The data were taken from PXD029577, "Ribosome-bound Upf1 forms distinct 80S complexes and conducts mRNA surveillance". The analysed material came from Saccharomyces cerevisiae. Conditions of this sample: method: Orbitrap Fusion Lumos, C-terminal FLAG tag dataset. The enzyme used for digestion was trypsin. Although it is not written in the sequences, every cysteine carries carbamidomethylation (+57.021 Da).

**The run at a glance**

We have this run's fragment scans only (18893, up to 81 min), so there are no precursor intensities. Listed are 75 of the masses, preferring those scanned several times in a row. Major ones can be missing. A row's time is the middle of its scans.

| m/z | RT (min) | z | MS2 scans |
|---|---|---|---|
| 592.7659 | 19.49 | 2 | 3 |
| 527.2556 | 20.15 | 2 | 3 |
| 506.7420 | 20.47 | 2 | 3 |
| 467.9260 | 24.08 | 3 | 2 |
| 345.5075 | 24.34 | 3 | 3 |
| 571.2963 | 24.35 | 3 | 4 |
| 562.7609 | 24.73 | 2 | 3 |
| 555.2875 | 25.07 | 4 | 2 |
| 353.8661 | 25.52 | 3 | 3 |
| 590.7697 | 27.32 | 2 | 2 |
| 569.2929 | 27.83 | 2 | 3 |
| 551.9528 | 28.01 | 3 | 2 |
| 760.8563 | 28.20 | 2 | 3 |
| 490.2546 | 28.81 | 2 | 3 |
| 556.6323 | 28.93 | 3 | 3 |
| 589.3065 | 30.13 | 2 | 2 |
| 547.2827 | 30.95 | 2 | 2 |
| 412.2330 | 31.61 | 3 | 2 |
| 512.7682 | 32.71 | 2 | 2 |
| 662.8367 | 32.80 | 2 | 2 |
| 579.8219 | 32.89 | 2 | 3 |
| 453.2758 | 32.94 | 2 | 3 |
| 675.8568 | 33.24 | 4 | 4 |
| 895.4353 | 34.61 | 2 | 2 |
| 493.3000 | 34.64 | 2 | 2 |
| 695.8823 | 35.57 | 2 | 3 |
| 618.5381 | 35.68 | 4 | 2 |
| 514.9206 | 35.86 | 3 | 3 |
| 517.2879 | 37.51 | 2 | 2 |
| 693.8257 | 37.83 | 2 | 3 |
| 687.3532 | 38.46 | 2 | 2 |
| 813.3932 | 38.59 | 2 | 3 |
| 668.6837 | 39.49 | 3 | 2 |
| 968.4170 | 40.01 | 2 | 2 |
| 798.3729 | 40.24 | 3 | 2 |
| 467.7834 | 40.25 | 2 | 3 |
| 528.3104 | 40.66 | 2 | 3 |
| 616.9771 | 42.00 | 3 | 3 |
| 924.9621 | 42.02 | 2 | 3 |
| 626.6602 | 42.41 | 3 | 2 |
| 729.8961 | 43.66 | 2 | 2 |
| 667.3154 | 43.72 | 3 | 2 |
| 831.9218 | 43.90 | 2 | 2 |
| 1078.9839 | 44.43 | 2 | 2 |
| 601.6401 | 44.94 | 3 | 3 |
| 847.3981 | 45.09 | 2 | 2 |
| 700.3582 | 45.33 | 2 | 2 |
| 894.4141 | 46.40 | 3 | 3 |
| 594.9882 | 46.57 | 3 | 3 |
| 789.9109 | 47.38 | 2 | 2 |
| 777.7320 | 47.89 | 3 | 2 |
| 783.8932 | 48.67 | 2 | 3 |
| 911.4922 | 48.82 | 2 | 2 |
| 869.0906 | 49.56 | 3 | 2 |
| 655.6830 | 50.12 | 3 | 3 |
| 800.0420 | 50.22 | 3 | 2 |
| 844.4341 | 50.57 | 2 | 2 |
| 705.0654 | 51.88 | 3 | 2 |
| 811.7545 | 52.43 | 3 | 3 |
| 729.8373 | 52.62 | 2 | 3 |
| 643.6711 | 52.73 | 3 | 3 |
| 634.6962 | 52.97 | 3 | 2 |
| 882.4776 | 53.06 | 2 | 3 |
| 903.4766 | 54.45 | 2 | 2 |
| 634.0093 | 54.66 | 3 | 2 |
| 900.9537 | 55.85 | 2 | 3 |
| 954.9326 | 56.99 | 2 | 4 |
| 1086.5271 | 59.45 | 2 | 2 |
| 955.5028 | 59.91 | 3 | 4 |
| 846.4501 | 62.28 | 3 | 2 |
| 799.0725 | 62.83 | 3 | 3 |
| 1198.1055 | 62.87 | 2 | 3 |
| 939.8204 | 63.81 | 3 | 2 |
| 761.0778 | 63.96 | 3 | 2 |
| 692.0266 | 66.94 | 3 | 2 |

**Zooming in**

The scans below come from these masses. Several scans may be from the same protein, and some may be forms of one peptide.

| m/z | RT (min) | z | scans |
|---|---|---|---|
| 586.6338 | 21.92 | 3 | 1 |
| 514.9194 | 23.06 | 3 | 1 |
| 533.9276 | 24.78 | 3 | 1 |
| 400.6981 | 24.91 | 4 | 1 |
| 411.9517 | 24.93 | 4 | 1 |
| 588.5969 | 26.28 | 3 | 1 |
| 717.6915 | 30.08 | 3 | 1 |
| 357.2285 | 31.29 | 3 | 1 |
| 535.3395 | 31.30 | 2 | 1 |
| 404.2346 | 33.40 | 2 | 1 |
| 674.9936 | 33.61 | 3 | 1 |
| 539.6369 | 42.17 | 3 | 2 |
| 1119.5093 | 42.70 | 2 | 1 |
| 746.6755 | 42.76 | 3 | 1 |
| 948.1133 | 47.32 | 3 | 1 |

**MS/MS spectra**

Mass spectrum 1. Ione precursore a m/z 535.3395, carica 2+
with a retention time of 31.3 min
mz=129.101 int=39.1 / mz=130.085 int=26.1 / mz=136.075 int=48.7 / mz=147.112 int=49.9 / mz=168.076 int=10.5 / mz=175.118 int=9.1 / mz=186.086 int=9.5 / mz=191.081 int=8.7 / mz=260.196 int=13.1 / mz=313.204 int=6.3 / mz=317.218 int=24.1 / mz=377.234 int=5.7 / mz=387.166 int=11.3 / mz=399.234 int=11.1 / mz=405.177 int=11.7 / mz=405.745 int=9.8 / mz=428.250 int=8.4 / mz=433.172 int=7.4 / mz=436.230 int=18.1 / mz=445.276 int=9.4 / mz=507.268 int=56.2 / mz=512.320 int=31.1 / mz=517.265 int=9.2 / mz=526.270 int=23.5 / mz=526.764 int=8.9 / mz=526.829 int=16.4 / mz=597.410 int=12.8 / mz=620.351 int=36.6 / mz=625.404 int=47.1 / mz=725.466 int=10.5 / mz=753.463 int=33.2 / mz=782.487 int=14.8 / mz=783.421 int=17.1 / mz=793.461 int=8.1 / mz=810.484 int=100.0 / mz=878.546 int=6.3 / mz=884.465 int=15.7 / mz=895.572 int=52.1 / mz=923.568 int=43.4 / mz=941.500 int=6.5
Fragment annotation: 810.484 is b7, 895.572 is a8, 147.112 is y1, 625.404 is b5, 923.568 is b8, 129.101 is y1-H2O, 753.463 is b6, 512.320 is b4, 130.085 is y1-NH3, 317.218 is y3, 526.829 is precursor-NH3^2, 782.487 is a7, 260.196 is y2, 597.410 is a5, 399.234 is b3, 725.466 is a6, 405.745 is b7^2, 186.086 is internal QG, 445.276 is y4, 428.250 is y4-NH3, 793.461 is b7-NH3, 313.204 is b5^2, 377.234 is b6^2
Likeliest peptide: RIEIIQGLK
Reliability: 99%

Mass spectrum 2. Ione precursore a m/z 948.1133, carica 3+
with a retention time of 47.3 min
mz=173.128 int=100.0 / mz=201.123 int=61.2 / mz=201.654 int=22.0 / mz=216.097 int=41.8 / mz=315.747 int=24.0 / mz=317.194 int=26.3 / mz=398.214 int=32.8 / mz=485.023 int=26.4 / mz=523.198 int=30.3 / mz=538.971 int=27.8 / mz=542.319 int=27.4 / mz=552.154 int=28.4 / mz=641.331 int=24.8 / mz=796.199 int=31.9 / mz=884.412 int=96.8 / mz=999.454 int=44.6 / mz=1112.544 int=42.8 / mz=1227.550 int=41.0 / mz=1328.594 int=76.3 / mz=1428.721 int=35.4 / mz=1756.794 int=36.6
Fragment annotation: 173.128 is a2, 884.412 is y8, 1328.594 is y12, 201.123 is b2, 999.454 is y9, 1112.544 is y10, 216.097 is internal TN, 1227.550 is y11, 1756.794 is y16, 317.194 is y3
Likeliest peptide: TVTNVEDLDVAEEVTDIDHDTVDAAR
Reliability: 90%

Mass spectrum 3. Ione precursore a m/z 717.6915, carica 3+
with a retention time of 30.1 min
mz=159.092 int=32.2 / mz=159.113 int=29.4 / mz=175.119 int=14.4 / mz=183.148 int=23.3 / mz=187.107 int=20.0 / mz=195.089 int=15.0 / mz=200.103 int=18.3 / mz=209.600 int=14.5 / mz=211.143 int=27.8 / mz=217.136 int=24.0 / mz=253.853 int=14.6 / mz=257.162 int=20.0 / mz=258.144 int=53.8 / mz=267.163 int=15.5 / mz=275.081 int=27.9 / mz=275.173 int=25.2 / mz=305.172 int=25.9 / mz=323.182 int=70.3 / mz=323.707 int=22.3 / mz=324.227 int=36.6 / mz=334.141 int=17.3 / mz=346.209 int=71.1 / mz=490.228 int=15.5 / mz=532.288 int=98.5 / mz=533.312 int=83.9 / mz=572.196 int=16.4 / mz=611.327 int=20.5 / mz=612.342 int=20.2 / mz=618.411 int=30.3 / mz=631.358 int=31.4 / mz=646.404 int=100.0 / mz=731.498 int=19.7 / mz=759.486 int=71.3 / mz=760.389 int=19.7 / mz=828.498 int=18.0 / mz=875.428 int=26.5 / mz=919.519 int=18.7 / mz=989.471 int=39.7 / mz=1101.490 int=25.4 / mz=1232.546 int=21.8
Fragment annotation: 646.404 is b6, 532.288 is y4, 759.486 is b7, 346.209 is y3, 323.182 is b3, 258.144 is y2-NH3, 989.471 is y8, 324.227 is internal PII, 159.092 is imm(W), 631.358 is y5, 618.411 is a6, 275.081 is internal CN, 211.143 is internal PI, 875.428 is y7, 305.172 is b3-H2O, 1101.490 is y9-NH3, 275.173 is y2, 183.148 is internal PI-CO, 323.707 is b6^2, 1232.546 is y10, 257.162 is y2-H2O, 731.498 is a7, 919.519 is b8, 200.103 is internal AQ, 267.163 is b5^2, 195.089 is internal GH
Likeliest peptide: KGHPIIICNENDEVWAQK
Reliability: 99%

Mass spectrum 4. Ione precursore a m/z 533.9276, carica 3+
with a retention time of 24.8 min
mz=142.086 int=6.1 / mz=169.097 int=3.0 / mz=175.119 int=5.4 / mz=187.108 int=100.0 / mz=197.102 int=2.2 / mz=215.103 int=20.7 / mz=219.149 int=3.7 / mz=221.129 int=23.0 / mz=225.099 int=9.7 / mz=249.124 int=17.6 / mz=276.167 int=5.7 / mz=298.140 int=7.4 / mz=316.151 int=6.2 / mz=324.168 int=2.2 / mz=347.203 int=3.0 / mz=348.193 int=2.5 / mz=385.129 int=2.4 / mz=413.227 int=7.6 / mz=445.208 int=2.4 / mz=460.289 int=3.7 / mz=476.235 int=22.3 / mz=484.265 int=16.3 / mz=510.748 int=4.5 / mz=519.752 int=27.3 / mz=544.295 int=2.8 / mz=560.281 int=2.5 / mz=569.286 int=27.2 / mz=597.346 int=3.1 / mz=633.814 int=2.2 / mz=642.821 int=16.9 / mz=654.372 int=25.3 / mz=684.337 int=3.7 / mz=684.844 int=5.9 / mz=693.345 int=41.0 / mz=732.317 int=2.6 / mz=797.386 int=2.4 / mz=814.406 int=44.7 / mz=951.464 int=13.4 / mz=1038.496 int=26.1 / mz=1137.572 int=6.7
Fragment annotation: 187.108 is a2, 814.406 is y7, 693.345 is y12^2, 519.752 is y9^2, 569.286 is y10^2, 1038.496 is y9, 654.372 is y6, 221.129 is internal TF-CO, 476.235 is y8^2, 215.103 is b2, 249.124 is internal TF, 642.821 is y11^2, 484.265 is y4, 951.464 is y8, 225.099 is internal SH, 413.227 is y3, 298.140 is b3-H2O, 1137.572 is y10, 316.151 is b3, 684.844 is y12-H2O^2 13C, 276.167 is y2, 175.119 is y1, 510.748 is y9-H2O^2, 684.337 is y12-H2O^2, 597.346 is y5, 560.281 is y10-H2O^2, 348.193 is internal VTF, 385.129 is internal SHC, 797.386 is y7-NH3, 445.208 is b4-H2O, 324.168 is internal VSH, 633.814 is y11-H2O^2
Likeliest peptide: DVTFVSHCGIAHTR
Reliability: 99%

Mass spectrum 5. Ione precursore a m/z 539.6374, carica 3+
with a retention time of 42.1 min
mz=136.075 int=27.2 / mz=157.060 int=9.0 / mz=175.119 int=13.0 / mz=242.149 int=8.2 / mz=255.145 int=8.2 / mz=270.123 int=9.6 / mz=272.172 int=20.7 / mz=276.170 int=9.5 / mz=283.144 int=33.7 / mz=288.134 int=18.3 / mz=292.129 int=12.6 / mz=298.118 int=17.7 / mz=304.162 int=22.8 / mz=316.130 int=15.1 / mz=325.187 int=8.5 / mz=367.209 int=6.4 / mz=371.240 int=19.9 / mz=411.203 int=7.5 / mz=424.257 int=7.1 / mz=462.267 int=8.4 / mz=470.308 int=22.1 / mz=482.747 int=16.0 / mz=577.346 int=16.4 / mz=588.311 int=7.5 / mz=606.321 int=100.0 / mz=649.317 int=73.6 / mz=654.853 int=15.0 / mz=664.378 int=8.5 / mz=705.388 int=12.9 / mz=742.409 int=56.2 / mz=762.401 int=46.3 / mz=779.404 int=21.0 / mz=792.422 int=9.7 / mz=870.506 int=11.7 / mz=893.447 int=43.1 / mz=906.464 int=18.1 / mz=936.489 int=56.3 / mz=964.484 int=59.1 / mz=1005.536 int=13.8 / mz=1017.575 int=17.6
Fragment annotation: 606.321 is y6, 906.464 is y9, 1005.536 is y10, 175.119 is y1, 705.388 is y7, 792.422 is y8, 325.187 is b4-H2O, 462.267 is y4, 242.149 is b3, 424.257 is b5-H2O
Likeliest peptide: GALTVGIVNSVGSSISR
Reliability: 99%

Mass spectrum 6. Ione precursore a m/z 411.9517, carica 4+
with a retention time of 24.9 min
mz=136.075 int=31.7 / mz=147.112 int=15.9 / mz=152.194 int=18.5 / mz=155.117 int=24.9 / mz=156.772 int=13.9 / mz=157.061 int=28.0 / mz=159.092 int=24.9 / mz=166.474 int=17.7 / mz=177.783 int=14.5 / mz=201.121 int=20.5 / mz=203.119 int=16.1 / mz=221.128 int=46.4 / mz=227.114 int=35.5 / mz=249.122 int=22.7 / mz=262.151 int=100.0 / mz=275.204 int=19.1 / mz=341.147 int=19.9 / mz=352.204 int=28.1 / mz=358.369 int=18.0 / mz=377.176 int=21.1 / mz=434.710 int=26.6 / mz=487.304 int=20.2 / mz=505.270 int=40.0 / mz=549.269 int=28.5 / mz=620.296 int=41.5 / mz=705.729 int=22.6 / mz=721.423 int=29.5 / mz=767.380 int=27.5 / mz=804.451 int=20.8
Fragment annotation: 262.151 is y2, 620.296 is y5, 505.270 is y4, 549.269 is b5, 767.380 is y6, 434.710 is y7^2, 377.176 is y3
Likeliest peptide: KFGTDEVTFDKDSR
Reliability: 99%

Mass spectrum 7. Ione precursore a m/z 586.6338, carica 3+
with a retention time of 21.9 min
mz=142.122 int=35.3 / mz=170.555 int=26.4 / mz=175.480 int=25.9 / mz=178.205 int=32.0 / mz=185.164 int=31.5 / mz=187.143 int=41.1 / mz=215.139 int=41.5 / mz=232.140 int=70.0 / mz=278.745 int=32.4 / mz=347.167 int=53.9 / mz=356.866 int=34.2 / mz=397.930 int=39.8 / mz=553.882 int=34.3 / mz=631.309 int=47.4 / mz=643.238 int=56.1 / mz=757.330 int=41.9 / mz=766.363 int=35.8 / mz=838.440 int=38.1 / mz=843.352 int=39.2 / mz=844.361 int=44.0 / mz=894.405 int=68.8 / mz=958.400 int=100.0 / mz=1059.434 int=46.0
Fragment annotation: 894.405 is b8, 347.167 is b3
Likeliest peptide: QAFQNAPHAMQFVIR
Reliability: 60%

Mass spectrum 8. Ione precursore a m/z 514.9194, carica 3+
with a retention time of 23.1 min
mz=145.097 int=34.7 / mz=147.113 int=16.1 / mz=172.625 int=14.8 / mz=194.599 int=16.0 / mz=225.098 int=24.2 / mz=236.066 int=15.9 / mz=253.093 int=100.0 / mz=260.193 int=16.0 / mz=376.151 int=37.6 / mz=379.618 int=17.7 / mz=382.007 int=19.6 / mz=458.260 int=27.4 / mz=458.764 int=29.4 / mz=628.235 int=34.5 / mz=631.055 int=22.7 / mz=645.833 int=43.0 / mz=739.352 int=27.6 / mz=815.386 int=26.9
Fragment annotation: 253.093 is b2, 645.833 is y11^2, 376.151 is internal PYD, 628.235 is b5, 458.764 is y8^2 13C, 458.260 is y8^2, 225.098 is a2, 147.113 is y1, 260.193 is y2
Likeliest peptide: DHPYDPEKDSVLK
Reliability: 90%

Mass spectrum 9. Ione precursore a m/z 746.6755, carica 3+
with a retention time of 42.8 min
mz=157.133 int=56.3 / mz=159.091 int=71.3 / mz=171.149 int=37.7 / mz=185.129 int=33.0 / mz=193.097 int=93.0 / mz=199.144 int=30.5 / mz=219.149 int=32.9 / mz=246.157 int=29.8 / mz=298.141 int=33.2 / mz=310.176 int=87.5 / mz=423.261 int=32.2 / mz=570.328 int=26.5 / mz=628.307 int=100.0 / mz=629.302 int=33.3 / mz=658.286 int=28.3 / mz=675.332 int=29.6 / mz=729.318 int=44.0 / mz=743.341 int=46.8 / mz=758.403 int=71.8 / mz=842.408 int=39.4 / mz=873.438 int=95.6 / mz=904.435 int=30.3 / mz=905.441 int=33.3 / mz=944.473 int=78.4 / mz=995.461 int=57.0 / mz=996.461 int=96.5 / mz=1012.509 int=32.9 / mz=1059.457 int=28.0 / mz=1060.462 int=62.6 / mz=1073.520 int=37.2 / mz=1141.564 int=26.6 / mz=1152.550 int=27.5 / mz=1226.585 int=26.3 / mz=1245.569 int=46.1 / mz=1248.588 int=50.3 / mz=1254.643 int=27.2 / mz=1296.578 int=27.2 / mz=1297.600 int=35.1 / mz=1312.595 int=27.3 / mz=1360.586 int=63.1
Fragment annotation: 873.438 is y7, 193.097 is a2, 310.176 is y2, 944.473 is y8, 758.403 is y6, 1360.586 is y12, 1245.569 is y11, 1073.520 is y9, 423.261 is y3, 570.328 is y4
Likeliest peptide: GYDSTGIAIDGDEADSTFIYK
Reliability: 90%

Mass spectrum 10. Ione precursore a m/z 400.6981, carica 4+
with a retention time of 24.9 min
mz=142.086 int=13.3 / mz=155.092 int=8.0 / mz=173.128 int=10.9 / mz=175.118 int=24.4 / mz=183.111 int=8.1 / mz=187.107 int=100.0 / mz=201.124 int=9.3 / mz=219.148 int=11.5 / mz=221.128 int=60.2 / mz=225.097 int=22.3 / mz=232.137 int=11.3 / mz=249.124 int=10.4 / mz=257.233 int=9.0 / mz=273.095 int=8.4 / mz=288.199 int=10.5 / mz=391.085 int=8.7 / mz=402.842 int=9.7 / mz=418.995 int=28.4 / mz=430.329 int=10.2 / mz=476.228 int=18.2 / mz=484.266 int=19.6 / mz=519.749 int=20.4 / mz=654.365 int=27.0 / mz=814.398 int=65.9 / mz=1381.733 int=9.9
The same neutral mass as scan 4, in a different charge state and at about the same time. Recurring here: that scan's y1, y4, y6, y7, y8^2 and y9^2.
Fragment annotation: 187.107 is a2, 814.398 is y7, 221.128 is internal TF-CO, 654.365 is y6, 175.118 is y1, 225.097 is internal SH, 519.749 is y9^2, 484.266 is y4, 476.228 is y8^2, 173.128 is internal VT-CO, 249.124 is internal TF, 201.124 is internal VT, 183.111 is internal VT-H2O
Likeliest peptide: DVTFVSHCGIAHTR
Reliability: 90%

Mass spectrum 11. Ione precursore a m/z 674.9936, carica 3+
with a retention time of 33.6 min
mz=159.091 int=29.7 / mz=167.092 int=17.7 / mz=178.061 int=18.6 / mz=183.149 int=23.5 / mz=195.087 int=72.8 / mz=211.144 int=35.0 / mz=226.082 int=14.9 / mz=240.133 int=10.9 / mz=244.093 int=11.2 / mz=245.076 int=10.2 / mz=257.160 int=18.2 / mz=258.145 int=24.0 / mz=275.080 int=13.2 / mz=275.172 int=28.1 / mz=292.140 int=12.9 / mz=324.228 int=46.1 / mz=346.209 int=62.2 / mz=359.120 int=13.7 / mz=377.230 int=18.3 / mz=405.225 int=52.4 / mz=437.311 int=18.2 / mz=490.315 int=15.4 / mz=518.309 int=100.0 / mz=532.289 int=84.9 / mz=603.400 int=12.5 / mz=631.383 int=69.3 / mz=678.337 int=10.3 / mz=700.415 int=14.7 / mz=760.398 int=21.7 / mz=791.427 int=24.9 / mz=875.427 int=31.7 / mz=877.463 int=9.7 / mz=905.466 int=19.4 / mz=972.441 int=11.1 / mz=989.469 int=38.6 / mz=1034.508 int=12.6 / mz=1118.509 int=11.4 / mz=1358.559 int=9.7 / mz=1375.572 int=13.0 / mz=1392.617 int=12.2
Compared with scan 3, the neutral mass is about 128.09 Da lighter. Recurring here: scan 3's y2, y3, y4, y7 and y8. Shifted by that mass: that scan's b3 to 195.087 (b2 here), b6 to 518.309 (b5 here), b8 to 791.427 (b7 here).
Fragment annotation: 518.309 is b5, 532.289 is y4, 195.087 is b2, 346.209 is y3, 405.225 is b4, 324.228 is internal PII, 989.469 is y8, 211.144 is internal PI, 875.427 is y7, 159.091 is imm(W), 275.172 is y2, 791.427 is b7, 258.145 is y2-NH3, 183.149 is internal PI-CO, 760.398 is y6, 905.466 is b8, 377.230 is a4, 257.160 is y2-H2O, 437.311 is internal PIII, 167.092 is a2, 490.315 is a5, 226.082 is internal NE-H2O, 359.120 is internal END, 275.080 is internal CN, 292.140 is b3, 1034.508 is b9, 1392.617 is b12, 1118.509 is y9, 244.093 is internal NE, 972.441 is y8-NH3, 245.076 is internal DE
Likeliest peptide: GHPIIICNENDEVWAQK
Reliability: 99%

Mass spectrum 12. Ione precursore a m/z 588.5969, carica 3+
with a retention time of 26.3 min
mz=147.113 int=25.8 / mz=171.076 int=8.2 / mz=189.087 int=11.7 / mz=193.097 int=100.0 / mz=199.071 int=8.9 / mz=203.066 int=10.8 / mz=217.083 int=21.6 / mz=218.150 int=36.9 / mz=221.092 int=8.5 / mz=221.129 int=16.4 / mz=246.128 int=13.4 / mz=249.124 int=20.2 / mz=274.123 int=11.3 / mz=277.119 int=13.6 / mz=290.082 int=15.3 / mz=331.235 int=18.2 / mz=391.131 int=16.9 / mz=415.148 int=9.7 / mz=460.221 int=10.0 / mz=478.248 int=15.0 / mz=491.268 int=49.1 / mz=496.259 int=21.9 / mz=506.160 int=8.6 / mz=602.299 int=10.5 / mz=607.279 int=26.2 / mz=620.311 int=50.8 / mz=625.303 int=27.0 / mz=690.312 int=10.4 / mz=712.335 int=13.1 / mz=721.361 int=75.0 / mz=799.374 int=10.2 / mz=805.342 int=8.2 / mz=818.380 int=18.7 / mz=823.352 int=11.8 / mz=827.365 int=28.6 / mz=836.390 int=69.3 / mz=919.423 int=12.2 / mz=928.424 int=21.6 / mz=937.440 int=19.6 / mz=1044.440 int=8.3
Fragment annotation: 193.097 is a2, 721.361 is y6, 836.390 is y7, 620.311 is y5, 491.268 is y4, 218.150 is y2, 827.365 is b7, 625.303 is b5, 147.113 is y1, 496.259 is b4, 217.083 is internal ES, 928.424 is b8, 249.124 is internal FE-CO, 937.440 is y8, 818.380 is y7-H2O, 331.235 is y3, 391.131 is internal TEC, 290.082 is internal EC, 478.248 is b4-H2O, 277.119 is internal FE, 246.128 is internal CI-CO, 712.335 is b6, 919.423 is y8-H2O, 189.087 is internal ES-CO, 274.123 is internal CI, 203.066 is internal SD, 602.299 is y5-H2O, 460.221 is y8-H2O^2, 199.071 is internal ES-H2O, 506.160 is internal DTEC, 221.092 is b2
Likeliest peptide: GYKFESDTDTECIAK
Reliability: 99%

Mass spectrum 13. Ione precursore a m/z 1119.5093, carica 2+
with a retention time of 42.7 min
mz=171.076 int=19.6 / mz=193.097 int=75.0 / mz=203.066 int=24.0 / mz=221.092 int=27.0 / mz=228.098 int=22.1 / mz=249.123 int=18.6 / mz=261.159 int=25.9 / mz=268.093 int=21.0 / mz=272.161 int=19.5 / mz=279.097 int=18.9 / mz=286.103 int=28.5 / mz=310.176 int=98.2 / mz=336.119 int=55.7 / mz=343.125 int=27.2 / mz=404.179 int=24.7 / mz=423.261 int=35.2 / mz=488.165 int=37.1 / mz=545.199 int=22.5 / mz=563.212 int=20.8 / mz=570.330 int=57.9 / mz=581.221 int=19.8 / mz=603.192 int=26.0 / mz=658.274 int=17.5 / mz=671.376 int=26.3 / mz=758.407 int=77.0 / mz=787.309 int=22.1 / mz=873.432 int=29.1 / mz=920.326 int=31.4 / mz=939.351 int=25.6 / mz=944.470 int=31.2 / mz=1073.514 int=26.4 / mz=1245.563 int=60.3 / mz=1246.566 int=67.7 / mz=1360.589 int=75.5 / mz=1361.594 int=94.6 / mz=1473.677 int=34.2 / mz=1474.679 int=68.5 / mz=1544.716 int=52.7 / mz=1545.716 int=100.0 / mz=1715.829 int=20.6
The same neutral mass as scan 9, in a different charge state and at about the same time. The peaks in common include that scan's y3, y4, y6, y7, y8, y9, y11 and y12.
Fragment annotation: 310.176 is y2, 1361.594 is y12 13C, 758.407 is y6, 1360.589 is y12, 193.097 is a2, 1246.566 is y11 13C, 1245.563 is y11, 570.330 is y4, 336.119 is b3, 1544.716 is y14, 423.261 is y3, 1473.677 is y13, 944.470 is y8, 873.432 is y7, 221.092 is b2, 1073.514 is y9, 671.376 is y5, 261.159 is internal FI, 203.066 is internal DS, 563.212 is b6-H2O, 581.221 is b6, 272.161 is internal TGI, 279.097 is internal YD, 249.123 is internal TF
Likeliest peptide: GYDSTGIAIDGDEADSTFIYK
Reliability: 99%

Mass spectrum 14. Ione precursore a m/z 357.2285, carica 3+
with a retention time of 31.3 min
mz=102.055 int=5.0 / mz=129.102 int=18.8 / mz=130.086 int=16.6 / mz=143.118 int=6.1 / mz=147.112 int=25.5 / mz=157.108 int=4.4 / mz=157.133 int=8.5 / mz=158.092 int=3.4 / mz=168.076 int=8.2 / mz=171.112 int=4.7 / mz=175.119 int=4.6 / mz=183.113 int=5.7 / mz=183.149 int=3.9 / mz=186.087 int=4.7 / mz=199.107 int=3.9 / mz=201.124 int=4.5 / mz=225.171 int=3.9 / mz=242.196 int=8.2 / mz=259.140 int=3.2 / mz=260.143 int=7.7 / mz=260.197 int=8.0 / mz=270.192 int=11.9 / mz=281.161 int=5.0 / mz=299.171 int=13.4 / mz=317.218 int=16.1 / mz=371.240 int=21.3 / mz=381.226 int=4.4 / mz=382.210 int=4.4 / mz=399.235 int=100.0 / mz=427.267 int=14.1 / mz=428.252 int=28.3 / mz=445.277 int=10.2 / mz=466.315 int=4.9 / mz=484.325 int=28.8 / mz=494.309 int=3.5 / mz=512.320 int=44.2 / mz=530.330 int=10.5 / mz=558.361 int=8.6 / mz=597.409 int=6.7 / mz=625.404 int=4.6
The same neutral mass as scan 1, at another charge and at about the same time. The peaks in common include scan 1's b3, b4, b5, y1, y2, y3 and y4.
Fragment annotation: 399.235 is b3, 512.320 is b4, 484.325 is a4, 428.252 is y4-NH3, 147.112 is y1, 371.240 is a3, 129.102 is y1-H2O, 130.086 is y1-NH3, 317.218 is y3, 427.267 is y4-H2O, 299.171 is internal IQG, 270.192 is b2, 445.277 is y4, 558.361 is y5, 242.196 is a2, 260.197 is y2, 597.409 is a5, 143.118 is internal GL-CO, 102.055 is imm(E), 186.087 is internal QG, 171.112 is internal GL, 625.404 is b5, 382.210 is b3-NH3, 381.226 is b3-H2O, 494.309 is b4-H2O, 158.092 is internal QG-CO
Likeliest peptide: RIEIIQGLK
Reliability: 99%

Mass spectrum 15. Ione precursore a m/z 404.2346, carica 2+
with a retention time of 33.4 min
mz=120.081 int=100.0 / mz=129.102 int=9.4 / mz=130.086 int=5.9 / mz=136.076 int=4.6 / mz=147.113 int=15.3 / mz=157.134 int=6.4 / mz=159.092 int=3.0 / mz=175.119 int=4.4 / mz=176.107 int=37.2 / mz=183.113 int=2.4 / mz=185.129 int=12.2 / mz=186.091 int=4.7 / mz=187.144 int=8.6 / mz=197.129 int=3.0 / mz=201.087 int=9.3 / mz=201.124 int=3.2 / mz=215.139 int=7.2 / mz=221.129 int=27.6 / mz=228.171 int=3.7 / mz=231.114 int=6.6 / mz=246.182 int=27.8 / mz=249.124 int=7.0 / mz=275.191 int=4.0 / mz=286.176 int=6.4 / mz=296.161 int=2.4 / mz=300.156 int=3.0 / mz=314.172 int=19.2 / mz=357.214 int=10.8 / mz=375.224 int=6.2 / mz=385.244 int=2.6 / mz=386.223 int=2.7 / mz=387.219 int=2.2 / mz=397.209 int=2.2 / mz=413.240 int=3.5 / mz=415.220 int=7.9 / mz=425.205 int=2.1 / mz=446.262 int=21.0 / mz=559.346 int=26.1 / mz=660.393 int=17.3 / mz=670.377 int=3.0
Fragment annotation: 120.081 is imm(F), 314.172 is b3, 147.113 is y1, 185.129 is b2, 129.102 is y1-H2O, 286.176 is a3, 157.134 is a2, 130.086 is y1-NH3, 296.161 is b3-H2O
Likeliest peptide: ALESFIK
Reliability: 25%
Competing matches: ALLSFEK - 5%

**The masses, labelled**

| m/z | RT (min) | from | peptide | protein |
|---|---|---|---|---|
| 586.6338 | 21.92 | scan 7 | QAFQNAPHAMQFVIR (uncertain) | IBD2, if the peptide is right |
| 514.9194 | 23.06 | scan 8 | DHPYDPEKDSVLK | VMA7 |
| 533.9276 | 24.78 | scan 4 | DVTFVSHCGIAHTR | GFA1 |
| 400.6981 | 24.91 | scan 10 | DVTFVSHCGIAHTR | GFA1 |
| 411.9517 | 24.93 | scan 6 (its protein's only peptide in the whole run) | KFGTDEVTFDKDSR | RRP17 (rests on one peptide) |
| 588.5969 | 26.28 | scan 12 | GYKFESDTDTECIAK | GFA1 |
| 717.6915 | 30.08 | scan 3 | KGHPIIICNENDEVWAQK | GFA1 |
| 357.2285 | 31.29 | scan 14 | RIEIIQGLK | GFA1 |
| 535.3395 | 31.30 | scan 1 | RIEIIQGLK | GFA1 |
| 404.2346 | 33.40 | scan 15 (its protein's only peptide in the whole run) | ALESFIK (only a guess) | IRC20, if the peptide is right (rests on one peptide) |
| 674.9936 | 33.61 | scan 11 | GHPIIICNENDEVWAQK | GFA1 |
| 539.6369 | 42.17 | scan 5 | GALTVGIVNSVGSSISR | GFA1 |
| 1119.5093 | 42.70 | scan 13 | GYDSTGIAIDGDEADSTFIYK | GFA1 |
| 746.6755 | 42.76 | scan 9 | GYDSTGIAIDGDEADSTFIYK | GFA1 |
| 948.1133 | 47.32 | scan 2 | TVTNVEDLDVAEEVTDIDHDTVDAAR | IBD2 |

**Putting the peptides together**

- Scans 1, 3, 4, 5, 9, 10, 11, 12, 13 and 14: 7 peptides of Glutamine--fructose-6-phosphate aminotransferase [isomerizing] (GFA1, P14742). These scans cover residues 34-54, 74-87, 132-146, 471-487, 534-542 and 645-662 of its 717 residues.